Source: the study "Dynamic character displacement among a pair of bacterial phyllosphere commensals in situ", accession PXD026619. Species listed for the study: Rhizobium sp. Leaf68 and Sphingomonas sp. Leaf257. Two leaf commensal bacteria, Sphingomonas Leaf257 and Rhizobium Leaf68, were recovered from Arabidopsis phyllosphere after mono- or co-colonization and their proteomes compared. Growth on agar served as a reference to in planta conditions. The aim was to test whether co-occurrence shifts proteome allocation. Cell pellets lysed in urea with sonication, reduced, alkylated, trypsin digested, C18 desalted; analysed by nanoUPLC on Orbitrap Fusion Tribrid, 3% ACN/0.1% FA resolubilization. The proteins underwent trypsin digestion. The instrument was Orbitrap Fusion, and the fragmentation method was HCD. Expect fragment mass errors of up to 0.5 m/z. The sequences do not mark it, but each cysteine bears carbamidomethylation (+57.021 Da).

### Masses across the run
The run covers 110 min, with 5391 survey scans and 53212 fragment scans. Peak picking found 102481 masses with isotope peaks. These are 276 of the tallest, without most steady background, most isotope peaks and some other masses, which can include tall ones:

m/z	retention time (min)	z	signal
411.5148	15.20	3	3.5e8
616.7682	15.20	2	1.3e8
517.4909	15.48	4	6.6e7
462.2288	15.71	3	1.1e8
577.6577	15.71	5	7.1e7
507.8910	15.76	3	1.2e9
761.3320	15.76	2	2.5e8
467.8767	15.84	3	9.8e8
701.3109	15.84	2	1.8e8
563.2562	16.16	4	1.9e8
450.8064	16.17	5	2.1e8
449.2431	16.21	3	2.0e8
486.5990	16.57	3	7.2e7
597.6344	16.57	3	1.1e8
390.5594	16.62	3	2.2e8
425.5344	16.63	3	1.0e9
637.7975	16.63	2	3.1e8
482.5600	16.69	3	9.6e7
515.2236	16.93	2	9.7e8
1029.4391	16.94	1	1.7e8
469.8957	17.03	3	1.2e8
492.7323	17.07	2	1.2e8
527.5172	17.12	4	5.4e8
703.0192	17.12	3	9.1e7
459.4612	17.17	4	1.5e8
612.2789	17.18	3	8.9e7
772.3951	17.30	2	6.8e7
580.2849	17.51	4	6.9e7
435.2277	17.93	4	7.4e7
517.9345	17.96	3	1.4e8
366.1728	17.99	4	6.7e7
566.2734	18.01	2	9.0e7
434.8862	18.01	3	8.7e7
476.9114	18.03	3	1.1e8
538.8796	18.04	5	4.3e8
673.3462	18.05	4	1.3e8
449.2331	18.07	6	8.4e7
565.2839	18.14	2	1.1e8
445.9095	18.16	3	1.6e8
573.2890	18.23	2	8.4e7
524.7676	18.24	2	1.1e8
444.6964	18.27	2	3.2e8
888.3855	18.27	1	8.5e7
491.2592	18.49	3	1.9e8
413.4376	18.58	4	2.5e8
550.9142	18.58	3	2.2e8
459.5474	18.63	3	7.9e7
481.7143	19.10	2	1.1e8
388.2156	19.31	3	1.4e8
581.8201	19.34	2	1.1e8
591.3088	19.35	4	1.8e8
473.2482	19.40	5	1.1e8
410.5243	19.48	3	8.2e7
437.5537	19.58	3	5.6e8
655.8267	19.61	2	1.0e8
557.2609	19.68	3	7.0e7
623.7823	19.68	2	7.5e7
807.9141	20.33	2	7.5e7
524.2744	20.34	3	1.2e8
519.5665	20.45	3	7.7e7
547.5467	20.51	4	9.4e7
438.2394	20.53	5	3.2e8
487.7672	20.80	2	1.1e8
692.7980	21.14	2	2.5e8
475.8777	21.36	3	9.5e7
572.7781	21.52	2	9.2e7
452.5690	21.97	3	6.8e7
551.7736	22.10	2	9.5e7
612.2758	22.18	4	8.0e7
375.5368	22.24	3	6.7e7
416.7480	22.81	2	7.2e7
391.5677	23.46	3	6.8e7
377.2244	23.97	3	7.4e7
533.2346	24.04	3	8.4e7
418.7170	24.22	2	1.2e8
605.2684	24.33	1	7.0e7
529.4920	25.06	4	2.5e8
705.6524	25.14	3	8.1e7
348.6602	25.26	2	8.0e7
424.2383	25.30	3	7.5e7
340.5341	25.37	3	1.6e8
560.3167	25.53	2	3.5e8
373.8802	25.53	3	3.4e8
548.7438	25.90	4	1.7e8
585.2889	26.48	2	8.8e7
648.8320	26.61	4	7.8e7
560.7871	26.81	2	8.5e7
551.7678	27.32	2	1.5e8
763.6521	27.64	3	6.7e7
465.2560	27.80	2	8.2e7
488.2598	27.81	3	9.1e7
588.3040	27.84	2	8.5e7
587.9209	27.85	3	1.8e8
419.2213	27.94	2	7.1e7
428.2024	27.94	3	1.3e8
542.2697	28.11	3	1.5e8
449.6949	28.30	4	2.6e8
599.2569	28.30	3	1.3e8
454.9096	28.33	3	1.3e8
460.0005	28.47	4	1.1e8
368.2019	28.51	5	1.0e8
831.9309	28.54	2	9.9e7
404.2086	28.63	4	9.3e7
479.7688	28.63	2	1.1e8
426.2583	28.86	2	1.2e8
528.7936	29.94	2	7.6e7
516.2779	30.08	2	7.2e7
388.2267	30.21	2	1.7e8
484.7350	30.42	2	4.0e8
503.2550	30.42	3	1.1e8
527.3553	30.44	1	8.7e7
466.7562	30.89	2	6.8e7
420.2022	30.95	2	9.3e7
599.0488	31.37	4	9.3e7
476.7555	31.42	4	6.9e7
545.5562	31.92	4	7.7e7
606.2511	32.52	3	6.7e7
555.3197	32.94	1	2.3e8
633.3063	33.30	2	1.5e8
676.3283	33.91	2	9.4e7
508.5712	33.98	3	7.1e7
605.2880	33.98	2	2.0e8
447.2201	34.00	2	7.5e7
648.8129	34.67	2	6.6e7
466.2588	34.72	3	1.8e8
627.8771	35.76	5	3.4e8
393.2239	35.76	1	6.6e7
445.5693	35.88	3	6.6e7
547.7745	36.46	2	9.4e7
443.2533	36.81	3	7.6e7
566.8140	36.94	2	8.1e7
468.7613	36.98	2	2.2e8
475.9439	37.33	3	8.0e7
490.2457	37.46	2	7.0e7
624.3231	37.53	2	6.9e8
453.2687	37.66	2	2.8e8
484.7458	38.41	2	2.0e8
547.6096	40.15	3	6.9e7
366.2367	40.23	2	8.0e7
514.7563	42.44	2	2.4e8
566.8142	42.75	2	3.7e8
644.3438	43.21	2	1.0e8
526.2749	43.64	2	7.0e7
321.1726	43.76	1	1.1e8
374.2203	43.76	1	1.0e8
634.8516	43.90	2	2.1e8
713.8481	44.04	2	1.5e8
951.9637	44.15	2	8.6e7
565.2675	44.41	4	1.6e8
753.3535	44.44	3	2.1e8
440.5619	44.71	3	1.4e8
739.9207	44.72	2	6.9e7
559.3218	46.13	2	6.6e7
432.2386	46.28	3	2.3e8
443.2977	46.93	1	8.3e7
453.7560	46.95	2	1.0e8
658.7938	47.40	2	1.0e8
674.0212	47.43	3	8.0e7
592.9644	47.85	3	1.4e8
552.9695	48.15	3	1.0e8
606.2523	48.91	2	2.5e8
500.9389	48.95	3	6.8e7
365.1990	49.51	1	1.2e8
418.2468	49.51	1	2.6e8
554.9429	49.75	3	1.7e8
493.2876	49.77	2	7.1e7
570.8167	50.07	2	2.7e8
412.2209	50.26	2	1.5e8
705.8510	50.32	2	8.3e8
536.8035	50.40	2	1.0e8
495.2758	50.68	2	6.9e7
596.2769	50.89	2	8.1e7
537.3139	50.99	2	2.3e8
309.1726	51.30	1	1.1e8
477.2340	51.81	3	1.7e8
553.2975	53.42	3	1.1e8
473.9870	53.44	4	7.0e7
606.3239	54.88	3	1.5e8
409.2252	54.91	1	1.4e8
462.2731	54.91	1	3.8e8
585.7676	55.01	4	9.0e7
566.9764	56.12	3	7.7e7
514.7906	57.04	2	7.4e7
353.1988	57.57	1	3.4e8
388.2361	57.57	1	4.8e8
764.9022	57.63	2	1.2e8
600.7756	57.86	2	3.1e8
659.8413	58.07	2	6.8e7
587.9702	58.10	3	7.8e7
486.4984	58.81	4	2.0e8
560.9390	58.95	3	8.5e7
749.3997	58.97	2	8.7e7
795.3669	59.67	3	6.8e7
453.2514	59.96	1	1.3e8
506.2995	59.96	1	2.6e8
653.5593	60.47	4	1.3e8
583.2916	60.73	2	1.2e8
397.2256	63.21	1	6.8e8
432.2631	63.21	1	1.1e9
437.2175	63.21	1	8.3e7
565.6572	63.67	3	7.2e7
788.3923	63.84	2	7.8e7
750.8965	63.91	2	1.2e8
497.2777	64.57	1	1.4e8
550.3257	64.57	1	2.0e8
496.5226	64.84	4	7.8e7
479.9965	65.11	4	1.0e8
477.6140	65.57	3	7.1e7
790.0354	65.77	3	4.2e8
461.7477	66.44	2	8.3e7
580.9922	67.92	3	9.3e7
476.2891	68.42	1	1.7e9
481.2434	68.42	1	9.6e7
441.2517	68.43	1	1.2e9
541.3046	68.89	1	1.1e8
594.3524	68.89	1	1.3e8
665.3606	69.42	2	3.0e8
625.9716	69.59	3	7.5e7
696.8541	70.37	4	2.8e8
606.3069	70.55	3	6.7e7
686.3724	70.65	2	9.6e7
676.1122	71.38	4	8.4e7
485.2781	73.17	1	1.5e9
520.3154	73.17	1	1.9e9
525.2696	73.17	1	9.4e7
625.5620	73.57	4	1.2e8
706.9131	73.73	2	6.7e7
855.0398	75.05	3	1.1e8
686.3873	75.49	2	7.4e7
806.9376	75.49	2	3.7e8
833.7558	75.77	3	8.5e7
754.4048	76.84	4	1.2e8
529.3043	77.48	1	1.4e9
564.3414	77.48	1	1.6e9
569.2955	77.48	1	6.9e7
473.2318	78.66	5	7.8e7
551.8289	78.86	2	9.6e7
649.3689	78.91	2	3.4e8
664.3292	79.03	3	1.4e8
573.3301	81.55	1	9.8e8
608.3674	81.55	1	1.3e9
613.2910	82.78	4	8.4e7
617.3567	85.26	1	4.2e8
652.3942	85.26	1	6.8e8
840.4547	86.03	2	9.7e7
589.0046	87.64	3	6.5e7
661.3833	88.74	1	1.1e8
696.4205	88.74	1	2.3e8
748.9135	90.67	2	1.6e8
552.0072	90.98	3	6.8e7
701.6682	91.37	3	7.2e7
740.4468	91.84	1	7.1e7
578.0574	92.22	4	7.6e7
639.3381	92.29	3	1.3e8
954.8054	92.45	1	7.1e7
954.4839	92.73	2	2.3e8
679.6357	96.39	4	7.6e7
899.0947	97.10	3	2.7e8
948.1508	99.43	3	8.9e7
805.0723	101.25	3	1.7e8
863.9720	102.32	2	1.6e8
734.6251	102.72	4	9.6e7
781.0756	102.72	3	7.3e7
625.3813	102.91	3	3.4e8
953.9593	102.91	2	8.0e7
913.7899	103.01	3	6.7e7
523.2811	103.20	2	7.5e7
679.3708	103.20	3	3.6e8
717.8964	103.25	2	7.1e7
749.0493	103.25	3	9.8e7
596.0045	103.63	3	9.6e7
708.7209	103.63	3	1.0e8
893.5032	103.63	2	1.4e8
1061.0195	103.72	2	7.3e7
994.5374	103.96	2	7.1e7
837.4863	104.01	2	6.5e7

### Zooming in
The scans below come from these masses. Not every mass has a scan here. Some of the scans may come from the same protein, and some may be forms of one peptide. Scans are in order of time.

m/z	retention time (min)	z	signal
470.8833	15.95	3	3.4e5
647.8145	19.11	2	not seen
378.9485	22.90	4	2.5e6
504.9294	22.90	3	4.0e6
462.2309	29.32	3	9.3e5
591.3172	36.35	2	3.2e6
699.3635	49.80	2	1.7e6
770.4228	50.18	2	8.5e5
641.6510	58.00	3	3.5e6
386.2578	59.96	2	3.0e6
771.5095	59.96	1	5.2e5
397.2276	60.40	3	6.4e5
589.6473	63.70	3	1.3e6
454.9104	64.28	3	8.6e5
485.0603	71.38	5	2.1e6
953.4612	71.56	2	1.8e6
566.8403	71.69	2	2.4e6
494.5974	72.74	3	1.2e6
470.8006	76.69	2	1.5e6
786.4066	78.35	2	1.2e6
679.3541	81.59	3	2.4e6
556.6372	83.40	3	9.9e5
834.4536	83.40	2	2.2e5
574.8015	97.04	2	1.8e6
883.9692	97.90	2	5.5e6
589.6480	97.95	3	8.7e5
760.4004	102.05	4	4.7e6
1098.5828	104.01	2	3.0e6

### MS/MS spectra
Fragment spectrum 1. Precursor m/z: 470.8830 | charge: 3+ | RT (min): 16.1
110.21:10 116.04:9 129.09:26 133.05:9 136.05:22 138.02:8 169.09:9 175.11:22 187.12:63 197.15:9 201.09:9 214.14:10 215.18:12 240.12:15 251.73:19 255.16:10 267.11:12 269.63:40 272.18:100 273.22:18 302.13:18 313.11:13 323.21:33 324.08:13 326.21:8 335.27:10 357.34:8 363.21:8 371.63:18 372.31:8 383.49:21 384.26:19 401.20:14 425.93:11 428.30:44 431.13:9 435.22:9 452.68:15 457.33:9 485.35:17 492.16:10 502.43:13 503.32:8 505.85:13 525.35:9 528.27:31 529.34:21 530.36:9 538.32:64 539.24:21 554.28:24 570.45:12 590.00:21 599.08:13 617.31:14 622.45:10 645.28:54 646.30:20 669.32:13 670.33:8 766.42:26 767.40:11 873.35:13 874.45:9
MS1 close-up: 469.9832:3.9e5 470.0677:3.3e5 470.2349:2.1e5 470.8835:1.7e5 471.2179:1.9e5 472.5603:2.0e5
Proposed sequence: GRVN[+0.9840]GCPMHEPR
Posterior probability: 0.99
Peaks accounted for: 175.11 (y1), 272.18 (y2), 401.20 (y3), 538.32 (y4), 269.63 (y4^2), 669.32 (y5), 766.42 (y6), 492.16 (y8^2), 214.14 (b2), 428.30 (b4), 485.35 (b5), 645.28 (b6), 323.21 (b6^2), 371.63 (b7^2), 873.35 (b8), 505.85 (b9^2), 570.45 (b10^2), 255.16 (y2-NH3), 197.15 (b2-NH3), 457.33 (a5), 110.21 (immonium H), 539.24 (y4 iso1), 646.30 (b6 iso1), 767.40 (y6 iso1), 874.45 (b8 iso1)

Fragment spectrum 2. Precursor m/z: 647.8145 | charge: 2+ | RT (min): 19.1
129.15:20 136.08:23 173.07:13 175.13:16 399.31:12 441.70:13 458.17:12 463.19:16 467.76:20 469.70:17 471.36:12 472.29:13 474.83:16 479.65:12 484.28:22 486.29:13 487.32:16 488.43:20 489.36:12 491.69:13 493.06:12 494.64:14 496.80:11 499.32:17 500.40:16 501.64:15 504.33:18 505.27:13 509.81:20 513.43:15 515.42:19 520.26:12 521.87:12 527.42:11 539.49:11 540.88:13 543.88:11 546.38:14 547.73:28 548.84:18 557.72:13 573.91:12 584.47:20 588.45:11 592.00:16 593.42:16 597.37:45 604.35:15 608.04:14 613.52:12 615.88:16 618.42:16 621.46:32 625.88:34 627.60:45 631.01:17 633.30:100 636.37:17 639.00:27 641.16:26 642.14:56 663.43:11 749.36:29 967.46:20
Proposed sequence: TPEAFKQACSR
Posterior probability: 0.90
Peaks accounted for: 175.13 (y1), 493.06 (y4), 621.46 (y5), 749.36 (y6), 967.46 (y8), 484.28 (y8^2), 597.37 (y10^2), 399.31 (b4), 546.38 (b5), 639.00 (precursor-H2O^2)

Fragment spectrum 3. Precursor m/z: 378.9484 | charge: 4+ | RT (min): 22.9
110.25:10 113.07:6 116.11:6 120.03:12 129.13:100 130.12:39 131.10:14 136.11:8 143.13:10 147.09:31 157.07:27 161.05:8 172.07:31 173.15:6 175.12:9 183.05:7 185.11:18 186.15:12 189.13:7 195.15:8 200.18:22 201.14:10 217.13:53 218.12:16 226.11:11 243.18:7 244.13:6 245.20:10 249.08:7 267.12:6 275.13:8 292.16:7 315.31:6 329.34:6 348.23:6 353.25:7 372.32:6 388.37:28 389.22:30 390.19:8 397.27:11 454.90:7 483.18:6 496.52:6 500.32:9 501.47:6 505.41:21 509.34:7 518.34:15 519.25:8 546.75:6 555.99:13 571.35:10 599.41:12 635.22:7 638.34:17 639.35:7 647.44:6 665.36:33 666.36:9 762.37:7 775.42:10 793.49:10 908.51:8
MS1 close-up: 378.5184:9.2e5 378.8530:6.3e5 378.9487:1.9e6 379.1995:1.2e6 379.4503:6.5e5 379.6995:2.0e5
Proposed sequence: MLASTTDKFEGGKK
Posterior probability: 0.99
Peaks accounted for: 147.09 (y1), 275.13 (y2), 389.22 (y4), 195.15 (y4^2), 518.34 (y5), 665.36 (y6), 793.49 (y7), 397.27 (y7^2), 908.51 (y8), 454.90 (y8^2), 505.41 (y9^2), 555.99 (y10^2), 599.41 (y11^2), 245.20 (b2), 129.13 (y1-H2O), 315.31 (y3-NH3), 372.32 (y4-NH3), 500.32 (y5-H2O), 647.44 (y6-H2O), 775.42 (y7-H2O), 388.37 (y7-H2O^2), 217.13 (a2), 120.03 (immonium F), 390.19 (y4 iso1), 666.36 (y6 iso1)

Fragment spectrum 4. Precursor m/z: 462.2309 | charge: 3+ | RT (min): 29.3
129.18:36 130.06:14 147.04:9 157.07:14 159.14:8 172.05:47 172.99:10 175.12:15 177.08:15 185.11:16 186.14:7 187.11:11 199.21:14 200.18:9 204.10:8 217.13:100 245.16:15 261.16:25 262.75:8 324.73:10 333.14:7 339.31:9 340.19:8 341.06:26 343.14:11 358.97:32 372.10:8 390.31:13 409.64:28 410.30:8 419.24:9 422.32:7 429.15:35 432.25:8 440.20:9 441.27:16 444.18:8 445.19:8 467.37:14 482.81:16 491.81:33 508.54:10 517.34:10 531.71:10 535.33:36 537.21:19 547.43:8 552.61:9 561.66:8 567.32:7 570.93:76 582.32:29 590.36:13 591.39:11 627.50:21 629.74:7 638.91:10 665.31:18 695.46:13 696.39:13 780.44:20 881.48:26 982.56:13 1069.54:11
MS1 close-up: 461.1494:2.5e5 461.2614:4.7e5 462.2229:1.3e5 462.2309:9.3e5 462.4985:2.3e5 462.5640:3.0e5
Relative to scan 3, the neutral mass is about 128.09 Da lighter. The peaks in common include scan 3's b2 and y1. Shifted by that mass, divided by the ion's charge: that scan's y4 to 261.16 (y3 here), y5 to 390.31 (y4 here), y6 to 537.21 (y5 here), y7 to 665.31 (y6 here), y7^2 to 333.14 (y6^2 here).
Proposed sequence: MLASTTDKFEGGK
Posterior probability: 0.99
Peaks accounted for: 147.04 (y1), 204.10 (y2), 261.16 (y3), 390.31 (y4), 537.21 (y5), 665.31 (y6), 333.14 (y6^2), 780.44 (y7), 881.48 (y8), 441.27 (y8^2), 982.56 (y9), 491.81 (y9^2), 1069.54 (y10), 535.33 (y10^2), 570.93 (y11^2), 627.50 (y12^2), 245.16 (b2), 129.18 (y1-H2O), 187.11 (y2-NH3), 582.32 (b11-H2O^2), 217.13 (a2)

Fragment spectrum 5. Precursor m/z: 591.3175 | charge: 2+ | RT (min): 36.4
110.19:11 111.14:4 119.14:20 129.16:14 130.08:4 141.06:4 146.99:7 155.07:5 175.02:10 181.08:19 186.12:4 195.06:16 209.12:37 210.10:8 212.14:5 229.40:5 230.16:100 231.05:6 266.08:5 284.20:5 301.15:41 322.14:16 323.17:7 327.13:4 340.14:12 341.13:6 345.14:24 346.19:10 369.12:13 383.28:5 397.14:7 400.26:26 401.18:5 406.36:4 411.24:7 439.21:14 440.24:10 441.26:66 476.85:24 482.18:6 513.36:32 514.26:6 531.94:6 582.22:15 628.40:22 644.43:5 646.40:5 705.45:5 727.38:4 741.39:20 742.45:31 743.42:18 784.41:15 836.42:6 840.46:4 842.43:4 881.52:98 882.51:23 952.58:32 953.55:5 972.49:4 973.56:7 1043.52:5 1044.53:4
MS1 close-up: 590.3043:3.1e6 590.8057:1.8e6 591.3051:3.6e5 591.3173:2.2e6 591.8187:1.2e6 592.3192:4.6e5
Proposed sequence: TQAPGVDIPQR
Posterior probability: 0.99
Peaks accounted for: 175.02 (y1), 400.26 (y3), 513.36 (y4), 628.40 (y5), 727.38 (y6), 784.41 (y7), 881.52 (y8), 441.26 (y8^2), 952.58 (y9), 476.85 (y9^2), 230.16 (b2), 301.15 (b3), 383.28 (y3-NH3), 212.14 (b2-H2O), 284.20 (b3-NH3), 582.22 (precursor-H2O^2), 401.18 (y3 iso1), 514.26 (y4 iso1), 882.51 (y8 iso1), 953.55 (y9 iso1)

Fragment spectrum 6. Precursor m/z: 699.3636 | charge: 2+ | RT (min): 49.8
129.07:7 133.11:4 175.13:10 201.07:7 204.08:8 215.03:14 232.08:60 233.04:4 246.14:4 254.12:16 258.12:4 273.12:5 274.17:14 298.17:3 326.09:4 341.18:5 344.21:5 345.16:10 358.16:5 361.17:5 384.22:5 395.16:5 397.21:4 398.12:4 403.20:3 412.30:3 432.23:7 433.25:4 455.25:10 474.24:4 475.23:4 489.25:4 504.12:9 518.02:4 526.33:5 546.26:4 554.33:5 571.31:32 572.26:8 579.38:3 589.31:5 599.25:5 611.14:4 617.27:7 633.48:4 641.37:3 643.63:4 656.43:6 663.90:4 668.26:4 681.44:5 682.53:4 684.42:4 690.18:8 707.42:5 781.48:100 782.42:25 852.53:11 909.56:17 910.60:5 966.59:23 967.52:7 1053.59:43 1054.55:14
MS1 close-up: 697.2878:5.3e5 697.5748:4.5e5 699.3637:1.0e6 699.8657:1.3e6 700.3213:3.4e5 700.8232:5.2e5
Proposed sequence: ACISGGAPLPAEVR
Posterior probability: 0.99
Peaks accounted for: 175.13 (y1), 274.17 (y2), 403.20 (y3), 474.24 (y4), 571.31 (y5), 684.42 (y6), 781.48 (y7), 852.53 (y8), 909.56 (y9), 455.25 (y9^2), 966.59 (y10), 1053.59 (y11), 663.90 (y13^2), 232.08 (b2), 345.16 (b3), 432.23 (b4), 489.25 (b5), 546.26 (b6), 617.27 (b7), 554.33 (y5-NH3), 215.03 (b2-NH3), 599.25 (b7-H2O), 204.08 (a2), 589.31 (a7), 690.18 (precursor-H2O^2), 572.26 (y5 iso1), 782.42 (y7 iso1), 910.60 (y9 iso1), 1054.55 (y11 iso1)

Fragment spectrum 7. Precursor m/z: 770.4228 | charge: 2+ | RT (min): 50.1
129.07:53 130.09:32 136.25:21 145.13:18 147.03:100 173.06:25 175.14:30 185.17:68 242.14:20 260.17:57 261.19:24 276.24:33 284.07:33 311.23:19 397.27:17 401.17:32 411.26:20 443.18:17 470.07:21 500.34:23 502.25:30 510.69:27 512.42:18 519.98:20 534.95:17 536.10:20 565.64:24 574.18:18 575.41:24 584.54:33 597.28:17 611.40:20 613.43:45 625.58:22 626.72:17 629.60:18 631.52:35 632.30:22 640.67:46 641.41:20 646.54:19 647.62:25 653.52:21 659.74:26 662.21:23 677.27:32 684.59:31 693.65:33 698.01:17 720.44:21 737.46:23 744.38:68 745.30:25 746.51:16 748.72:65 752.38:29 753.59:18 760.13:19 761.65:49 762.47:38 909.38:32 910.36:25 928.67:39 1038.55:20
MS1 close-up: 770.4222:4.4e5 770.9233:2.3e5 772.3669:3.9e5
Proposed sequence: TAGTPRPIDEELLK
Posterior probability: 0.85
Also possible: something unlisted (0.15)
Peaks accounted for: 147.03 (y1), 260.17 (y2), 502.25 (y4), 631.52 (y5), 684.59 (y12^2), 173.06 (b2), 909.38 (b9), 1038.55 (b10), 129.07 (y1-H2O), 242.14 (y2-H2O), 145.13 (a2), 761.65 (precursor-H2O^2)

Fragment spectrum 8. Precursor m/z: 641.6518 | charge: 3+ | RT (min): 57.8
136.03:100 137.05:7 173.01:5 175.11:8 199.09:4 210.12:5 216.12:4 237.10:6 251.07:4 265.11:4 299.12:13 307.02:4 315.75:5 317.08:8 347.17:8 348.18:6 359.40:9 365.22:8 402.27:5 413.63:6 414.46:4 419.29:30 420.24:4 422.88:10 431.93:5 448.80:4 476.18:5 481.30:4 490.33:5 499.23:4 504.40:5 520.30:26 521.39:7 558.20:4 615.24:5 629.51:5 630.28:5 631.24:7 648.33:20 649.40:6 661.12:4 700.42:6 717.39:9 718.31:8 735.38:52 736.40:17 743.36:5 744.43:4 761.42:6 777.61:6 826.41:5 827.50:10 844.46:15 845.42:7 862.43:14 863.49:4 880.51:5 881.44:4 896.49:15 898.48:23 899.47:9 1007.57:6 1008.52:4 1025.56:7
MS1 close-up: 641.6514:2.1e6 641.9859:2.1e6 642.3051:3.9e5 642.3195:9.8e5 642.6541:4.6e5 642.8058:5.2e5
Proposed sequence: QVHPLGETYYSQTPFR
Posterior probability: 0.99
Peaks accounted for: 175.11 (y1), 419.29 (y3), 520.30 (y4), 648.33 (y5), 735.38 (y6), 898.48 (y7), 365.22 (b3), 317.08 (b6^2), 761.42 (b7), 862.43 (b8), 431.93 (b8^2), 1025.56 (b9), 717.39 (y6-H2O), 880.51 (y7-H2O), 347.17 (b3-H2O), 743.36 (b7-H2O), 844.46 (b8-H2O), 422.88 (b8-H2O^2), 136.03 (immonium Y), 420.24 (y3 iso1), 521.39 (y4 iso1), 649.40 (y5 iso1), 736.40 (y6 iso1), 863.49 (b8 iso1), 899.47 (y7 iso1)

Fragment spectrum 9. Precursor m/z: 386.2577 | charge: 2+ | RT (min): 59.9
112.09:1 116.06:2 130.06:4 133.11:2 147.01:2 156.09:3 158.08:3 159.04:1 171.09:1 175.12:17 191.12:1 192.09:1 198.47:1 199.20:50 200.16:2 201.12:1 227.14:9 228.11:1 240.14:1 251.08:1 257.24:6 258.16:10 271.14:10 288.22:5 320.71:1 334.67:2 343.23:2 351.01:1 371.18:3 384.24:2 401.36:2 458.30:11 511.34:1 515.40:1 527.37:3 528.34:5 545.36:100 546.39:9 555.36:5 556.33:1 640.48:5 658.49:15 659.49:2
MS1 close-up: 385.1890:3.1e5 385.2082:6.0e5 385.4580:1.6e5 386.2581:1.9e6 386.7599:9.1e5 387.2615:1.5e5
Proposed sequence: LLSGILR
Posterior probability: 0.98
Peaks accounted for: 175.12 (y1), 288.22 (y2), 458.30 (y4), 545.36 (y5), 658.49 (y6), 227.14 (b2), 371.18 (b4), 158.08 (y1-NH3), 271.14 (y2-NH3), 527.37 (y5-H2O), 528.34 (y5-NH3), 640.48 (y6-H2O), 199.20 (a2), 343.23 (a4), 546.39 (y5 iso1), 659.49 (y6 iso1)

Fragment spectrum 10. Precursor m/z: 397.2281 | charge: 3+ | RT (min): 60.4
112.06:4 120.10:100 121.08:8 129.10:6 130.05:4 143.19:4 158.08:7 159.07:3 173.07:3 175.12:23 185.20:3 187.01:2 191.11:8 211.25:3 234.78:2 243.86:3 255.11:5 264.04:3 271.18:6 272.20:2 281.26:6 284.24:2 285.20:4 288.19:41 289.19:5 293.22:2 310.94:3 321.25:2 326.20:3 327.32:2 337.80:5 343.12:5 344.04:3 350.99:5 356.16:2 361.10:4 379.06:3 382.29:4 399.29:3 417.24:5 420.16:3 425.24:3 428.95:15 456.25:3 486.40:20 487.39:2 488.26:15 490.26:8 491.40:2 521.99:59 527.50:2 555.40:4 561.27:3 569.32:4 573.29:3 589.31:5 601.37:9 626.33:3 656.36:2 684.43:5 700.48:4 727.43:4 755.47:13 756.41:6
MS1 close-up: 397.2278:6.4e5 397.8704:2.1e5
Proposed sequence: FADRVLAELR
Posterior probability: 0.99
Peaks accounted for: 175.12 (y1), 288.19 (y2), 417.24 (y3), 488.26 (y4), 601.37 (y5), 700.48 (y6), 428.95 (y7^2), 486.40 (y8^2), 521.99 (y9^2), 490.26 (b4), 589.31 (b5), 755.47 (b7-H2O), 191.11 (a2), 120.10 (immonium F), 491.40 (b4 iso1)

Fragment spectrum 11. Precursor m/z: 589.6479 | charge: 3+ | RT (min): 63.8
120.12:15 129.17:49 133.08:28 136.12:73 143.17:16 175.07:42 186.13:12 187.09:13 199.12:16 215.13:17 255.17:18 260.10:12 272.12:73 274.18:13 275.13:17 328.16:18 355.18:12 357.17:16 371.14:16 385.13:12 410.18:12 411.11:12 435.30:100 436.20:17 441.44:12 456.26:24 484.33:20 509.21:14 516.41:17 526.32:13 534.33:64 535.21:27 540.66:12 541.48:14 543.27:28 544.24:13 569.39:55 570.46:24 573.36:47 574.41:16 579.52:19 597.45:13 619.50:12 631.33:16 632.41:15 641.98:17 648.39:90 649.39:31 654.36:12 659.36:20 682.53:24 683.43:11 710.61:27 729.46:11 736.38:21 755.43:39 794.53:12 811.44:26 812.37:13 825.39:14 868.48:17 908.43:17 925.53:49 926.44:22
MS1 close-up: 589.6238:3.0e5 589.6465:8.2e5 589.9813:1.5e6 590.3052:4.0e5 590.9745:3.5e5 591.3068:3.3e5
Proposed sequence: IKDVILCGGYNVYPR
Posterior probability: 0.99
Peaks accounted for: 175.07 (y1), 272.12 (y2), 435.30 (y3), 534.33 (y4), 648.39 (y5), 811.44 (y6), 868.48 (y7), 925.53 (y8), 543.27 (y9^2), 357.17 (b3), 456.26 (b4), 569.39 (b5), 682.53 (b6), 255.17 (y2-NH3), 631.33 (y5-NH3), 441.44 (b8-H2O^2), 136.12 (immonium Y), 436.20 (y3 iso1), 535.21 (y4 iso1), 570.46 (b5 iso1), 649.39 (y5 iso1), 683.43 (b6 iso1), 812.37 (y6 iso1), 926.44 (y8 iso1)

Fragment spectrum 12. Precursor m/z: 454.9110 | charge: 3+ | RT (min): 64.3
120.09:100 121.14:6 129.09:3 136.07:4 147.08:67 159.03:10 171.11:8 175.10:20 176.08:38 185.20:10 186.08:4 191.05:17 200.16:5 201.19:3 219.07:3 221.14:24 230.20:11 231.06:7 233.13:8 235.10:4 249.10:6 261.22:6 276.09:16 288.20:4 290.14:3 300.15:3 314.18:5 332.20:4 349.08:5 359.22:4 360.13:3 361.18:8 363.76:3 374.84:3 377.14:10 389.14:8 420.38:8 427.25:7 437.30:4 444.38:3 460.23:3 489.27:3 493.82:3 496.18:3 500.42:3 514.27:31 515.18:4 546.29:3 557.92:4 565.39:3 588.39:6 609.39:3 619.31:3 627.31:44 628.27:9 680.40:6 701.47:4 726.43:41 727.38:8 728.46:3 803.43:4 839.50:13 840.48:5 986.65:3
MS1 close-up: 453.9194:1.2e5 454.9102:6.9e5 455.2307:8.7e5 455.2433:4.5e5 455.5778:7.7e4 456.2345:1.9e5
Proposed sequence: FTGAFIVISHDR
Posterior probability: 0.99
Peaks accounted for: 175.10 (y1), 290.14 (y2), 427.25 (y3), 514.27 (y4), 627.31 (y5), 314.18 (y5^2), 726.43 (y6), 363.76 (y6^2), 839.50 (y7), 420.38 (y7^2), 986.65 (y8), 493.82 (y8^2), 557.92 (y10^2), 249.10 (b2), 377.14 (b4), 288.20 (b3-H2O), 359.22 (b4-H2O), 619.31 (b6-H2O), 221.14 (a2), 120.09 (immonium F), 515.18 (y4 iso1), 628.27 (y5 iso1), 727.38 (y6 iso1), 840.48 (y7 iso1)

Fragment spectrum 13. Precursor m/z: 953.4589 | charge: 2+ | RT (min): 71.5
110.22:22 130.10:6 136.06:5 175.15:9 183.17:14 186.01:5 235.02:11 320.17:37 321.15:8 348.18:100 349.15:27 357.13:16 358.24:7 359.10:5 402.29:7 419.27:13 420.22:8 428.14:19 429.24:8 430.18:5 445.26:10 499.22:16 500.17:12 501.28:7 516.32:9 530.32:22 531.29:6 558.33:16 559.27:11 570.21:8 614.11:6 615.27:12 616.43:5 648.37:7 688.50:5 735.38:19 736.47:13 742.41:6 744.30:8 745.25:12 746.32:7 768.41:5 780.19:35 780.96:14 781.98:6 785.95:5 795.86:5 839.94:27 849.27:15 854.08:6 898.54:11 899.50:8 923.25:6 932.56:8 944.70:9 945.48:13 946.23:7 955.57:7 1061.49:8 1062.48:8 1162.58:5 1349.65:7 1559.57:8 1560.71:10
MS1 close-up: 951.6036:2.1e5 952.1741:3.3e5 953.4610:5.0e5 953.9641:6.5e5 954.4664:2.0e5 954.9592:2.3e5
Relative to scan 8, the neutral mass is about 17.03 Da lighter. Recurring here: scan 8's y1, y3, y5, y6 and y7. Moved by the same mass: scan 8's b3 to 348.18, b7 to 744.30.
Proposed sequence: [-17.0265]-QVHPLGETYYSQTPFR
Posterior probability: 0.99
Peaks accounted for: 175.15 (y1), 419.27 (y3), 648.37 (y5), 735.38 (y6), 898.54 (y7), 1061.49 (y8), 1162.58 (y9), 780.19 (y13^2), 348.18 (b3), 445.26 (b4), 558.33 (b5), 615.27 (b6), 744.30 (b7), 402.29 (y3-NH3), 428.14 (b4-NH3), 183.17 (a2), 320.17 (a3), 530.32 (a5), 944.70 (precursor-H2O^2), 110.22 (immonium H), 136.06 (immonium Y), 616.43 (b6 iso1), 899.50 (y7 iso1)

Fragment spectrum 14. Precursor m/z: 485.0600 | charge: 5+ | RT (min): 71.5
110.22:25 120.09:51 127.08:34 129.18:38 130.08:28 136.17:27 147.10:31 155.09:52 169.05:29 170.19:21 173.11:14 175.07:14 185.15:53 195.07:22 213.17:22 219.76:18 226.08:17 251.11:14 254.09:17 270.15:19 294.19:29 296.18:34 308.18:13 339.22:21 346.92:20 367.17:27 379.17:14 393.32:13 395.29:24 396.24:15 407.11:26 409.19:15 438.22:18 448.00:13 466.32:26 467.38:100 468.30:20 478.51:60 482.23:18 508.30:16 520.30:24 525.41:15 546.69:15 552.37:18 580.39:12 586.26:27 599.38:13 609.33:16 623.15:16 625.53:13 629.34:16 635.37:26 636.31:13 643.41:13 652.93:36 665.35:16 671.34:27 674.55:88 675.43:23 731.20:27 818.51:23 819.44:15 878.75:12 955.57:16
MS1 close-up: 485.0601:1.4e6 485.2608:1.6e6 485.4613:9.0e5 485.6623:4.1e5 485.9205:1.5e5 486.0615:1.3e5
Proposed sequence: VLGPVAETGHLPGTHHFYITFK
Posterior probability: 0.99
Peaks accounted for: 147.10 (y1), 294.19 (y2), 395.29 (y3), 508.30 (y4), 671.34 (y5), 818.51 (y6), 955.57 (y7), 478.51 (y7^2), 674.55 (y11^2), 878.75 (y15^2), 652.93 (y17^3), 213.17 (b2), 270.15 (b3), 367.17 (b4), 466.32 (b5), 129.18 (y1-H2O), 185.15 (a2), 339.22 (a4), 586.26 (b12^2 or y15^3), 665.35 (b14^2 or y11-H2O^2), 110.22 (immonium H), 120.09 (immonium F), 136.17 (immonium Y), 819.44 (y6 iso1)

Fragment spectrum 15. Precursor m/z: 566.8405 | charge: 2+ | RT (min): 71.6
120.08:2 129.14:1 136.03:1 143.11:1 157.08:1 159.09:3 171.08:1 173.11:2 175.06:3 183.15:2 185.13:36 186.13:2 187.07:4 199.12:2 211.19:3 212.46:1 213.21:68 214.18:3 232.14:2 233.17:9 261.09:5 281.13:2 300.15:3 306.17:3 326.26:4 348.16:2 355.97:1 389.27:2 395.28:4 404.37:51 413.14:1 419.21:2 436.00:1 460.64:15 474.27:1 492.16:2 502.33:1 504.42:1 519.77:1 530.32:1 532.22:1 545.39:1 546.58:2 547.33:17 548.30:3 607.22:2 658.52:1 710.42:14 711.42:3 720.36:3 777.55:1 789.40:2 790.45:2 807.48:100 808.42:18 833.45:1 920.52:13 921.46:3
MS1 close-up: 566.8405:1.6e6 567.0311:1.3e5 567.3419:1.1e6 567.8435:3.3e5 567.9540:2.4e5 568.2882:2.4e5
Proposed sequence: LVIPYSAITR
Posterior probability: 0.99
Peaks accounted for: 175.06 (y1), 547.33 (y5), 710.42 (y6), 807.48 (y7), 404.37 (y7^2), 920.52 (y8), 460.64 (y8^2), 213.21 (b2), 326.26 (b3), 789.40 (y7-H2O), 185.13 (a2), 395.28 (a4), 548.30 (y5 iso1), 711.42 (y6 iso1), 808.42 (y7 iso1), 921.46 (y8 iso1)

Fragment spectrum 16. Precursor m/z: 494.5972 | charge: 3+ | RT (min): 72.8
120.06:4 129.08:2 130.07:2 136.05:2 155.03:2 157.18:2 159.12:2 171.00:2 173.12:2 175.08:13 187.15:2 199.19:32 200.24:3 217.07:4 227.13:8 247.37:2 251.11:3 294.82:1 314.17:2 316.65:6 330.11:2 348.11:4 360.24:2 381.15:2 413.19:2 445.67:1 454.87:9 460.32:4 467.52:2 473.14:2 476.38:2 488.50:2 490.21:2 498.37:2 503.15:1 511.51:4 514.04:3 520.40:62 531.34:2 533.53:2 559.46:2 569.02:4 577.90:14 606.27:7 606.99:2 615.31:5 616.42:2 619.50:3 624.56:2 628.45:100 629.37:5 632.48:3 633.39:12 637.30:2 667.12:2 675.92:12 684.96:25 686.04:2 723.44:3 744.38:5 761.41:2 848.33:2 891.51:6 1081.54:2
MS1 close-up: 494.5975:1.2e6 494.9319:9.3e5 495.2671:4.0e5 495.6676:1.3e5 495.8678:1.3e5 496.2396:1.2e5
Proposed sequence: LLTDMFETTVRR
Posterior probability: 0.99
Peaks accounted for: 175.08 (y1), 531.34 (y4), 632.48 (y5), 316.65 (y5^2), 381.15 (y6^2), 454.87 (y7^2), 520.40 (y8^2), 577.90 (y9^2), 628.45 (y10^2), 684.96 (y11^2), 227.13 (b2), 615.31 (y5-NH3), 744.38 (y6-NH3), 675.92 (y11-H2O^2), 199.19 (a2), 120.06 (immonium F), 616.42 (y5-NH3 iso1)

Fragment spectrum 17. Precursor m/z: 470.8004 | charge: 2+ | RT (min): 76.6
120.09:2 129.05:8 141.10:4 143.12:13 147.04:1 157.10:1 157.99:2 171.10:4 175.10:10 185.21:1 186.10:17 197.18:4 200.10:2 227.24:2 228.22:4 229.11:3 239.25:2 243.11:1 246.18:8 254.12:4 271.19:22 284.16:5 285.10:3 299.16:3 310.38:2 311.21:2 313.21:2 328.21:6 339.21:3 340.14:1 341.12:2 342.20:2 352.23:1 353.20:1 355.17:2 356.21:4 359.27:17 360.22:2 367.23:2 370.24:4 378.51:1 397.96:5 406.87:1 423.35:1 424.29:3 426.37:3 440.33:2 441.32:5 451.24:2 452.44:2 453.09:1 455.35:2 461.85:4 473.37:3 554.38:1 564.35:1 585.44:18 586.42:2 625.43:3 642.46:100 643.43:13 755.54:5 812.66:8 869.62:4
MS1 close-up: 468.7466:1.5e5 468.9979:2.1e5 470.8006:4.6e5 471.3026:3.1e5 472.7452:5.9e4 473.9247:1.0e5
Proposed sequence: AGGLGLLLAR
Posterior probability: 0.99
Peaks accounted for: 175.10 (y1), 246.18 (y2), 359.27 (y3), 585.44 (y5), 642.46 (y6), 755.54 (y7), 812.66 (y8), 869.62 (y9), 129.05 (b2), 186.10 (b3), 299.16 (b4), 356.21 (b5), 228.22 (y2-H2O), 342.20 (y3-NH3), 625.43 (y6-NH3), 451.24 (b6-H2O), 271.19 (a4), 328.21 (a5), 441.32 (a6), 461.85 (precursor-H2O^2), 360.22 (y3 iso1), 586.42 (y5 iso1), 643.43 (y6 iso1)

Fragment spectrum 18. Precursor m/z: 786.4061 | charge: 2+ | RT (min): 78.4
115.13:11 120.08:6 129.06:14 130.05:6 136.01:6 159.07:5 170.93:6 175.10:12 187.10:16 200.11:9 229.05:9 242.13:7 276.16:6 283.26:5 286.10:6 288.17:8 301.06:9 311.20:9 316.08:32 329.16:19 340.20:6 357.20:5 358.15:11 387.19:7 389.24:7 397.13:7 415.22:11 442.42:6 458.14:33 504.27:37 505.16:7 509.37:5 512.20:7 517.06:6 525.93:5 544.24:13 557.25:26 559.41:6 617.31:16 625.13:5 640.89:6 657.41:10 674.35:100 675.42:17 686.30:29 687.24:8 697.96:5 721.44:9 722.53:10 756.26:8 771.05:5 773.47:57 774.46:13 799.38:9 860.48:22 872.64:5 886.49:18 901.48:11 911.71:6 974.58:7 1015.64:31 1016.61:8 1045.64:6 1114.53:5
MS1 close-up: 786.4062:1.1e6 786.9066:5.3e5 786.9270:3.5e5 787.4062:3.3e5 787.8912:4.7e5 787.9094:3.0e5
Proposed sequence: RDSVIDLSEPGVER
Posterior probability: 0.50
Also possible: something unlisted (0.50)
Peaks accounted for: 175.10 (y1), 557.25 (y5), 773.47 (y7), 387.19 (y7^2), 1114.53 (y10), 458.14 (b4), 799.38 (b7), 1015.64 (b9), 286.10 (y2-H2O), 756.26 (y7-NH3), 129.06 (a1), 686.30 (y6 or b6), 886.49 (y8 or b8), 774.46 (y7 iso1), 1016.61 (b9 iso1)

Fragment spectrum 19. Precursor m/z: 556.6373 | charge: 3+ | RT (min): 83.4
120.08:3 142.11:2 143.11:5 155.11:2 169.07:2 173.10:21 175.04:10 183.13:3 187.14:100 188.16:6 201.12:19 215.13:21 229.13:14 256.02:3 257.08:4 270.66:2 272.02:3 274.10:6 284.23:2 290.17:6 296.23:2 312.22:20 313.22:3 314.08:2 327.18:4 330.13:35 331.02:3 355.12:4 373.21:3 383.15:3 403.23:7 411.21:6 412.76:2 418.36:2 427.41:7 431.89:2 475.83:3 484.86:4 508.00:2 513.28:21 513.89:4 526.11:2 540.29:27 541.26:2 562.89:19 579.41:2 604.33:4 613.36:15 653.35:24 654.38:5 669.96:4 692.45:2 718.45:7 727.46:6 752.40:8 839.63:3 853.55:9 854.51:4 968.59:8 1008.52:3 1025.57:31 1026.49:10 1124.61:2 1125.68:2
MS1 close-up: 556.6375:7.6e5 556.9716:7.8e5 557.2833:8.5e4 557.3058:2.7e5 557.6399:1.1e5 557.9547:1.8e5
Proposed sequence: TLDLTVGDTVLHIDR
Posterior probability: 0.99
Peaks accounted for: 175.04 (y1), 290.17 (y2), 403.23 (y3), 540.29 (y4), 270.66 (y4^2), 653.35 (y5), 327.18 (y5^2), 752.40 (y6), 853.55 (y7), 427.41 (y7^2), 968.59 (y8), 484.86 (y8^2), 1025.57 (y9), 513.28 (y9^2), 1124.61 (y10), 562.89 (y10^2), 613.36 (y11^2), 669.96 (y12^2), 727.46 (y13^2), 215.13 (b2), 330.13 (b3), 1008.52 (y9-NH3), 312.22 (b3-H2O), 187.14 (a2), 541.26 (y4 iso1), 654.38 (y5 iso1), 854.51 (y7 iso1), 1026.49 (y9 iso1)

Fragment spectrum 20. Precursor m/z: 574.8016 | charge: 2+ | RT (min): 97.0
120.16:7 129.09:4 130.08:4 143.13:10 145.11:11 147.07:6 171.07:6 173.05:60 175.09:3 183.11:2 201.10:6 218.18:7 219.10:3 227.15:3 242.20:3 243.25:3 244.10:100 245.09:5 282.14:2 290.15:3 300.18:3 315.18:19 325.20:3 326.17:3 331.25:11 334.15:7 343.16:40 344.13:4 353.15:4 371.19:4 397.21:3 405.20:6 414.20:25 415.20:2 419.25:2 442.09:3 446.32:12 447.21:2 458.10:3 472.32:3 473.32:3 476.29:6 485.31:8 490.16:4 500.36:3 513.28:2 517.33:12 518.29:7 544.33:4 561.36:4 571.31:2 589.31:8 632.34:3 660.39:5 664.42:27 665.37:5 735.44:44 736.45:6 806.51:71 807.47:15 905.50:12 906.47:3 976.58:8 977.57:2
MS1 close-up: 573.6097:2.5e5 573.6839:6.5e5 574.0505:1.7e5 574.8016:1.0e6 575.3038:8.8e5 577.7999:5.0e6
Proposed sequence: GLDGAFASPSVK
Posterior probability: 0.98
Peaks accounted for: 147.07 (y1), 517.33 (y5), 735.44 (y7), 806.51 (y8), 171.07 (b2), 343.16 (b4), 414.20 (b5), 561.36 (b6), 632.34 (b7), 129.09 (y1-H2O), 500.36 (y5-NH3), 571.31 (y6-NH3), 325.20 (b4-H2O), 143.13 (a2), 315.18 (a4 or y3-H2O), 120.16 (immonium F), 415.20 (b5 iso1), 736.45 (y7 iso1), 807.47 (y8 iso1)

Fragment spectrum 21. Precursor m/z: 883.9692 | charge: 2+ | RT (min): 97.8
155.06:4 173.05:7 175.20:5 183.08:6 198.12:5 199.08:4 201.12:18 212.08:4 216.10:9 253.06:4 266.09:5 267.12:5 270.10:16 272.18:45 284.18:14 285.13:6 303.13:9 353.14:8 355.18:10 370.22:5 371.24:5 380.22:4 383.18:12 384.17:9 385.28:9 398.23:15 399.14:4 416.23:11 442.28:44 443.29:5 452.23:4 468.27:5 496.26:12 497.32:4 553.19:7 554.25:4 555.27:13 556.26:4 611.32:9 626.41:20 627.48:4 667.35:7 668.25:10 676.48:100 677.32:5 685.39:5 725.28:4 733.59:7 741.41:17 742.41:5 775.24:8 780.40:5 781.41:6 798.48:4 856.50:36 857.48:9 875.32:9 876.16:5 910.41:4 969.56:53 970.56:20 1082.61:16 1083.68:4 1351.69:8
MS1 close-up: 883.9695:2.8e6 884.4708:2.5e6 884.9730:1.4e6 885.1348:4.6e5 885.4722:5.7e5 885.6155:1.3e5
Proposed sequence: ISTNPGDILDDAIGLPR
Posterior probability: 0.99
Peaks accounted for: 175.20 (y1), 272.18 (y2), 385.28 (y3), 442.28 (y4), 555.27 (y5), 626.41 (y6), 741.41 (y7), 856.50 (y8), 969.56 (y9), 1082.61 (y10), 1351.69 (y13), 676.48 (y13^2), 733.59 (y14^2), 201.12 (b2), 416.23 (b4), 685.39 (b7), 798.48 (b8), 183.08 (b2-H2O), 284.18 (b3-H2O), 398.23 (b4-H2O), 496.26 (b5-NH3), 553.19 (b6-NH3), 667.35 (b7-H2O), 668.25 (b7-NH3), 780.40 (b8-H2O), 781.41 (b8-NH3), 173.05 (a2), 443.29 (y4 iso1), 497.32 (b5-NH3 iso1), 554.25 (b6-NH3 iso1), 556.26 (y5 iso1), 627.48 (y6 iso1), 742.41 (y7 iso1), 857.48 (y8 iso1), 970.56 (y9 iso1), 1083.68 (y10 iso1)

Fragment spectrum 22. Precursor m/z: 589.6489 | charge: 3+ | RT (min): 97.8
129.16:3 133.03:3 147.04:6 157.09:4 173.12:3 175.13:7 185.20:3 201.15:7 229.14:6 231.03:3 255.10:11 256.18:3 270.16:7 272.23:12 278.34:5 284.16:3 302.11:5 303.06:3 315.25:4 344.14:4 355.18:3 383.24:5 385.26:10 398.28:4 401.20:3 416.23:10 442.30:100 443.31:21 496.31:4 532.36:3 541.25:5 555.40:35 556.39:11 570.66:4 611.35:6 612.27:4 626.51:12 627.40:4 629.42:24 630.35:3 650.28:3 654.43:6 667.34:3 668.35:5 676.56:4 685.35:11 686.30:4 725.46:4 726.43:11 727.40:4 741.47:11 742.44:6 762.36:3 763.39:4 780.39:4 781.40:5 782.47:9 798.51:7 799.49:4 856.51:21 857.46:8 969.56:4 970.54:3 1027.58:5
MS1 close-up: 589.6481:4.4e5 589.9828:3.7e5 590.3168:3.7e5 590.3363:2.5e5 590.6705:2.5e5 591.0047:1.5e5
Same neutral mass as scan 21, at another charge and at about the same time. Recurring here: scan 21's y3, y4, y5, y6, y7, y8, y9 and y13^2.
Proposed sequence: ISTNPGDILDDAIGLPR
Posterior probability: 0.99
Peaks accounted for: 175.13 (y1), 272.23 (y2), 385.26 (y3), 442.30 (y4), 555.40 (y5), 626.51 (y6), 741.47 (y7), 856.51 (y8), 969.56 (y9), 676.56 (y13^2), 201.15 (b2), 302.11 (b3), 416.23 (b4), 685.35 (b7), 798.51 (b8), 255.10 (y2-NH3), 284.16 (b3-H2O), 398.28 (b4-H2O), 496.31 (b5-NH3), 668.35 (b7-NH3), 780.39 (b8-H2O), 173.12 (a2), 443.31 (y4 iso1), 556.39 (y5 iso1), 627.40 (y6 iso1), 686.30 (b7 iso1), 742.44 (y7 iso1), 799.49 (b8 iso1), 857.46 (y8 iso1), 970.54 (y9 iso1)

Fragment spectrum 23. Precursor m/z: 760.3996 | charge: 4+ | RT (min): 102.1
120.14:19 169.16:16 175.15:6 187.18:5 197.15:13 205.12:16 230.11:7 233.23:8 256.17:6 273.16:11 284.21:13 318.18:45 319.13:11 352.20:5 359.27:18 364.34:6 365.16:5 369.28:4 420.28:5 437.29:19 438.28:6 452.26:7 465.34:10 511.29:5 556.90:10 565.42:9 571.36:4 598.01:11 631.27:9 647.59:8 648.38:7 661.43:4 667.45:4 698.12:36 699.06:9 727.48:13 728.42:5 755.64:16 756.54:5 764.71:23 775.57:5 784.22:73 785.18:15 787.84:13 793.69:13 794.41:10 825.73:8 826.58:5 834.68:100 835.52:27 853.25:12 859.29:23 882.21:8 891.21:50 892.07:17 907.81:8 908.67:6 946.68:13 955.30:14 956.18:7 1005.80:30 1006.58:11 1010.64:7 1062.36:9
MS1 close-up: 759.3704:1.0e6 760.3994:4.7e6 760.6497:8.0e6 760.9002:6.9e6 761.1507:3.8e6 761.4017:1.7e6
Proposed sequence: FGLFPVSPALTQLTGDTVNTHDRPDALR
Posterior probability: 0.99
Peaks accounted for: 175.15 (y1), 359.27 (y3), 571.36 (y5), 727.48 (y6), 364.34 (y6^2), 598.01 (y10^2), 647.59 (y11^2), 698.12 (y12^2), 755.64 (y13^2), 784.22 (y14^2), 834.68 (y15^2), 556.90 (y15^3), 891.21 (y16^2), 955.30 (y17^2), 1005.80 (y18^2), 1062.36 (y19^2), 764.71 (y21^3), 793.69 (y22^3), 205.12 (b2), 318.18 (b3), 465.34 (b4), 661.43 (b6), 187.18 (b2-H2O), 437.29 (a4), 120.14 (immonium F), 728.42 (y6 iso1)

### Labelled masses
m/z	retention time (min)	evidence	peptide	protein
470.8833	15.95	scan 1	GRVN[+0.9840]GCPMHEPR	Catalase (A0A147J6H7)
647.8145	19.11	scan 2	TPEAFKQACSR	NYN domain-containing protein (A0ABU5LL64)
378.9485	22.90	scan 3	MLASTTDKFEGGKK	Catalase (A0A147J6H7)
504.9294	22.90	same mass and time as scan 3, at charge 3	MLASTTDKFEGGKK	Catalase (A0A147J6H7)
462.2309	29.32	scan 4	MLASTTDKFEGGK	Catalase (A0A147J6H7)
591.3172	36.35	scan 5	TQAPGVDIPQR	Stringent starvation protein B (A0A147I6I7)
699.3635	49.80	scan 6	ACISGGAPLPAEVR	AMP-dependent synthetase (A0A147HX69)
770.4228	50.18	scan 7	TAGTPRPIDEELLK	NYN domain-containing protein (A0ABU5LL64)
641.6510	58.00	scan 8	QVHPLGETYYSQTPFR	Catalase (A0A147J6H7)
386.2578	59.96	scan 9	LLSGILR	Catalase (A0A147J6H7)
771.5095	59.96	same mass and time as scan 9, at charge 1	LLSGILR	Catalase (A0A147J6H7)
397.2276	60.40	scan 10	FADRVLAELR	Arginine N-succinyltransferase (A0A147I3R3)
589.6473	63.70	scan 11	IKDVILCGGYNVYPR	AMP-dependent synthetase (A0A147HX69)
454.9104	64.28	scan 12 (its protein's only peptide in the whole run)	FTGAFIVISHDR	ATP-binding cassette subfamily F protein uup (A0A7W6JXA5) (rests on one peptide)
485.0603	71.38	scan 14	VLGPVAETGHLPGTHHFYITFK	Stringent starvation protein B (A0A147I6I7)
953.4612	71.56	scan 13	[-17.0265]-QVHPLGETYYSQTPFR	Catalase (A0A147J6H7)
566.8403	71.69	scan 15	LVIPYSAITR	Stringent starvation protein B (A0A147I6I7)
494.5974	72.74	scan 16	LLTDMFETTVRR	AMP-dependent synthetase (A0A147HX69)
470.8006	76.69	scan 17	AGGLGLLLAR	Arginine N-succinyltransferase (A0A147I3R3)
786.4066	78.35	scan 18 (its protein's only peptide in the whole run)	RDSVIDLSEPGVER (uncertain)	Multi-ubiquitin domain-containing protein (A0A7M3DI73), if the peptide is right (rests on one peptide)
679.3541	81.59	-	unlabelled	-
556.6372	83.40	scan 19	TLDLTVGDTVLHIDR	Arginine N-succinyltransferase (A0A147I3R3)
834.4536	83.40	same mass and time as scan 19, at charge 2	TLDLTVGDTVLHIDR	Arginine N-succinyltransferase (A0A147I3R3)
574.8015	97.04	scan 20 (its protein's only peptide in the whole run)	GLDGAFASPSVK	Site-specific integrase (A0A8G2IVT6) (rests on one peptide)
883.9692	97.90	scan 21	ISTNPGDILDDAIGLPR	Catalase (A0A147J6H7)
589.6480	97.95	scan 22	ISTNPGDILDDAIGLPR	Catalase (A0A147J6H7)
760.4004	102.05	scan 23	FGLFPVSPALTQLTGDTVNTHDRPDALR	Catalase (A0A147J6H7)
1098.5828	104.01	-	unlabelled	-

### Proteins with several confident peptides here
- Scans 1, 3, 4, 8, 9, 13, 21, 22 and 23: 7 peptides of Catalase (NS258_12960, A0A147J6H7, Sphingomonas sanguinis). These scans cover residues 97-113, 160-180, 204-219, 227-254 and 356-367 of its 373 residues.
- Scans 2 and 7: 2 peptides of NYN domain-containing protein (N4G62_01355, A0ABU5LL64, Sphingomonas sanguinis). These scans cover residues 127-137 and 177-190 of its 258 residues.
- Scans 5, 14 and 15: 3 peptides of Stringent starvation protein B (HKX05_08540, A0A147I6I7, Sphingomonas sanguinis). These scans cover residues 27-59 and 99-108 of its 161 residues.
- Scans 6, 11 and 16: 3 peptides of AMP-dependent synthetase (NS319_10260, A0A147HX69, Sphingomonas sanguinis). These scans cover residues 29-40, 330-343 and 457-471 of its 571 residues.
- Scans 10, 17 and 19: 3 peptides of Arginine N-succinyltransferase (NS319_04095, A0A147I3R3, Sphingomonas sanguinis). These scans cover residues 137-146, 159-168 and 325-339 of its 339 residues.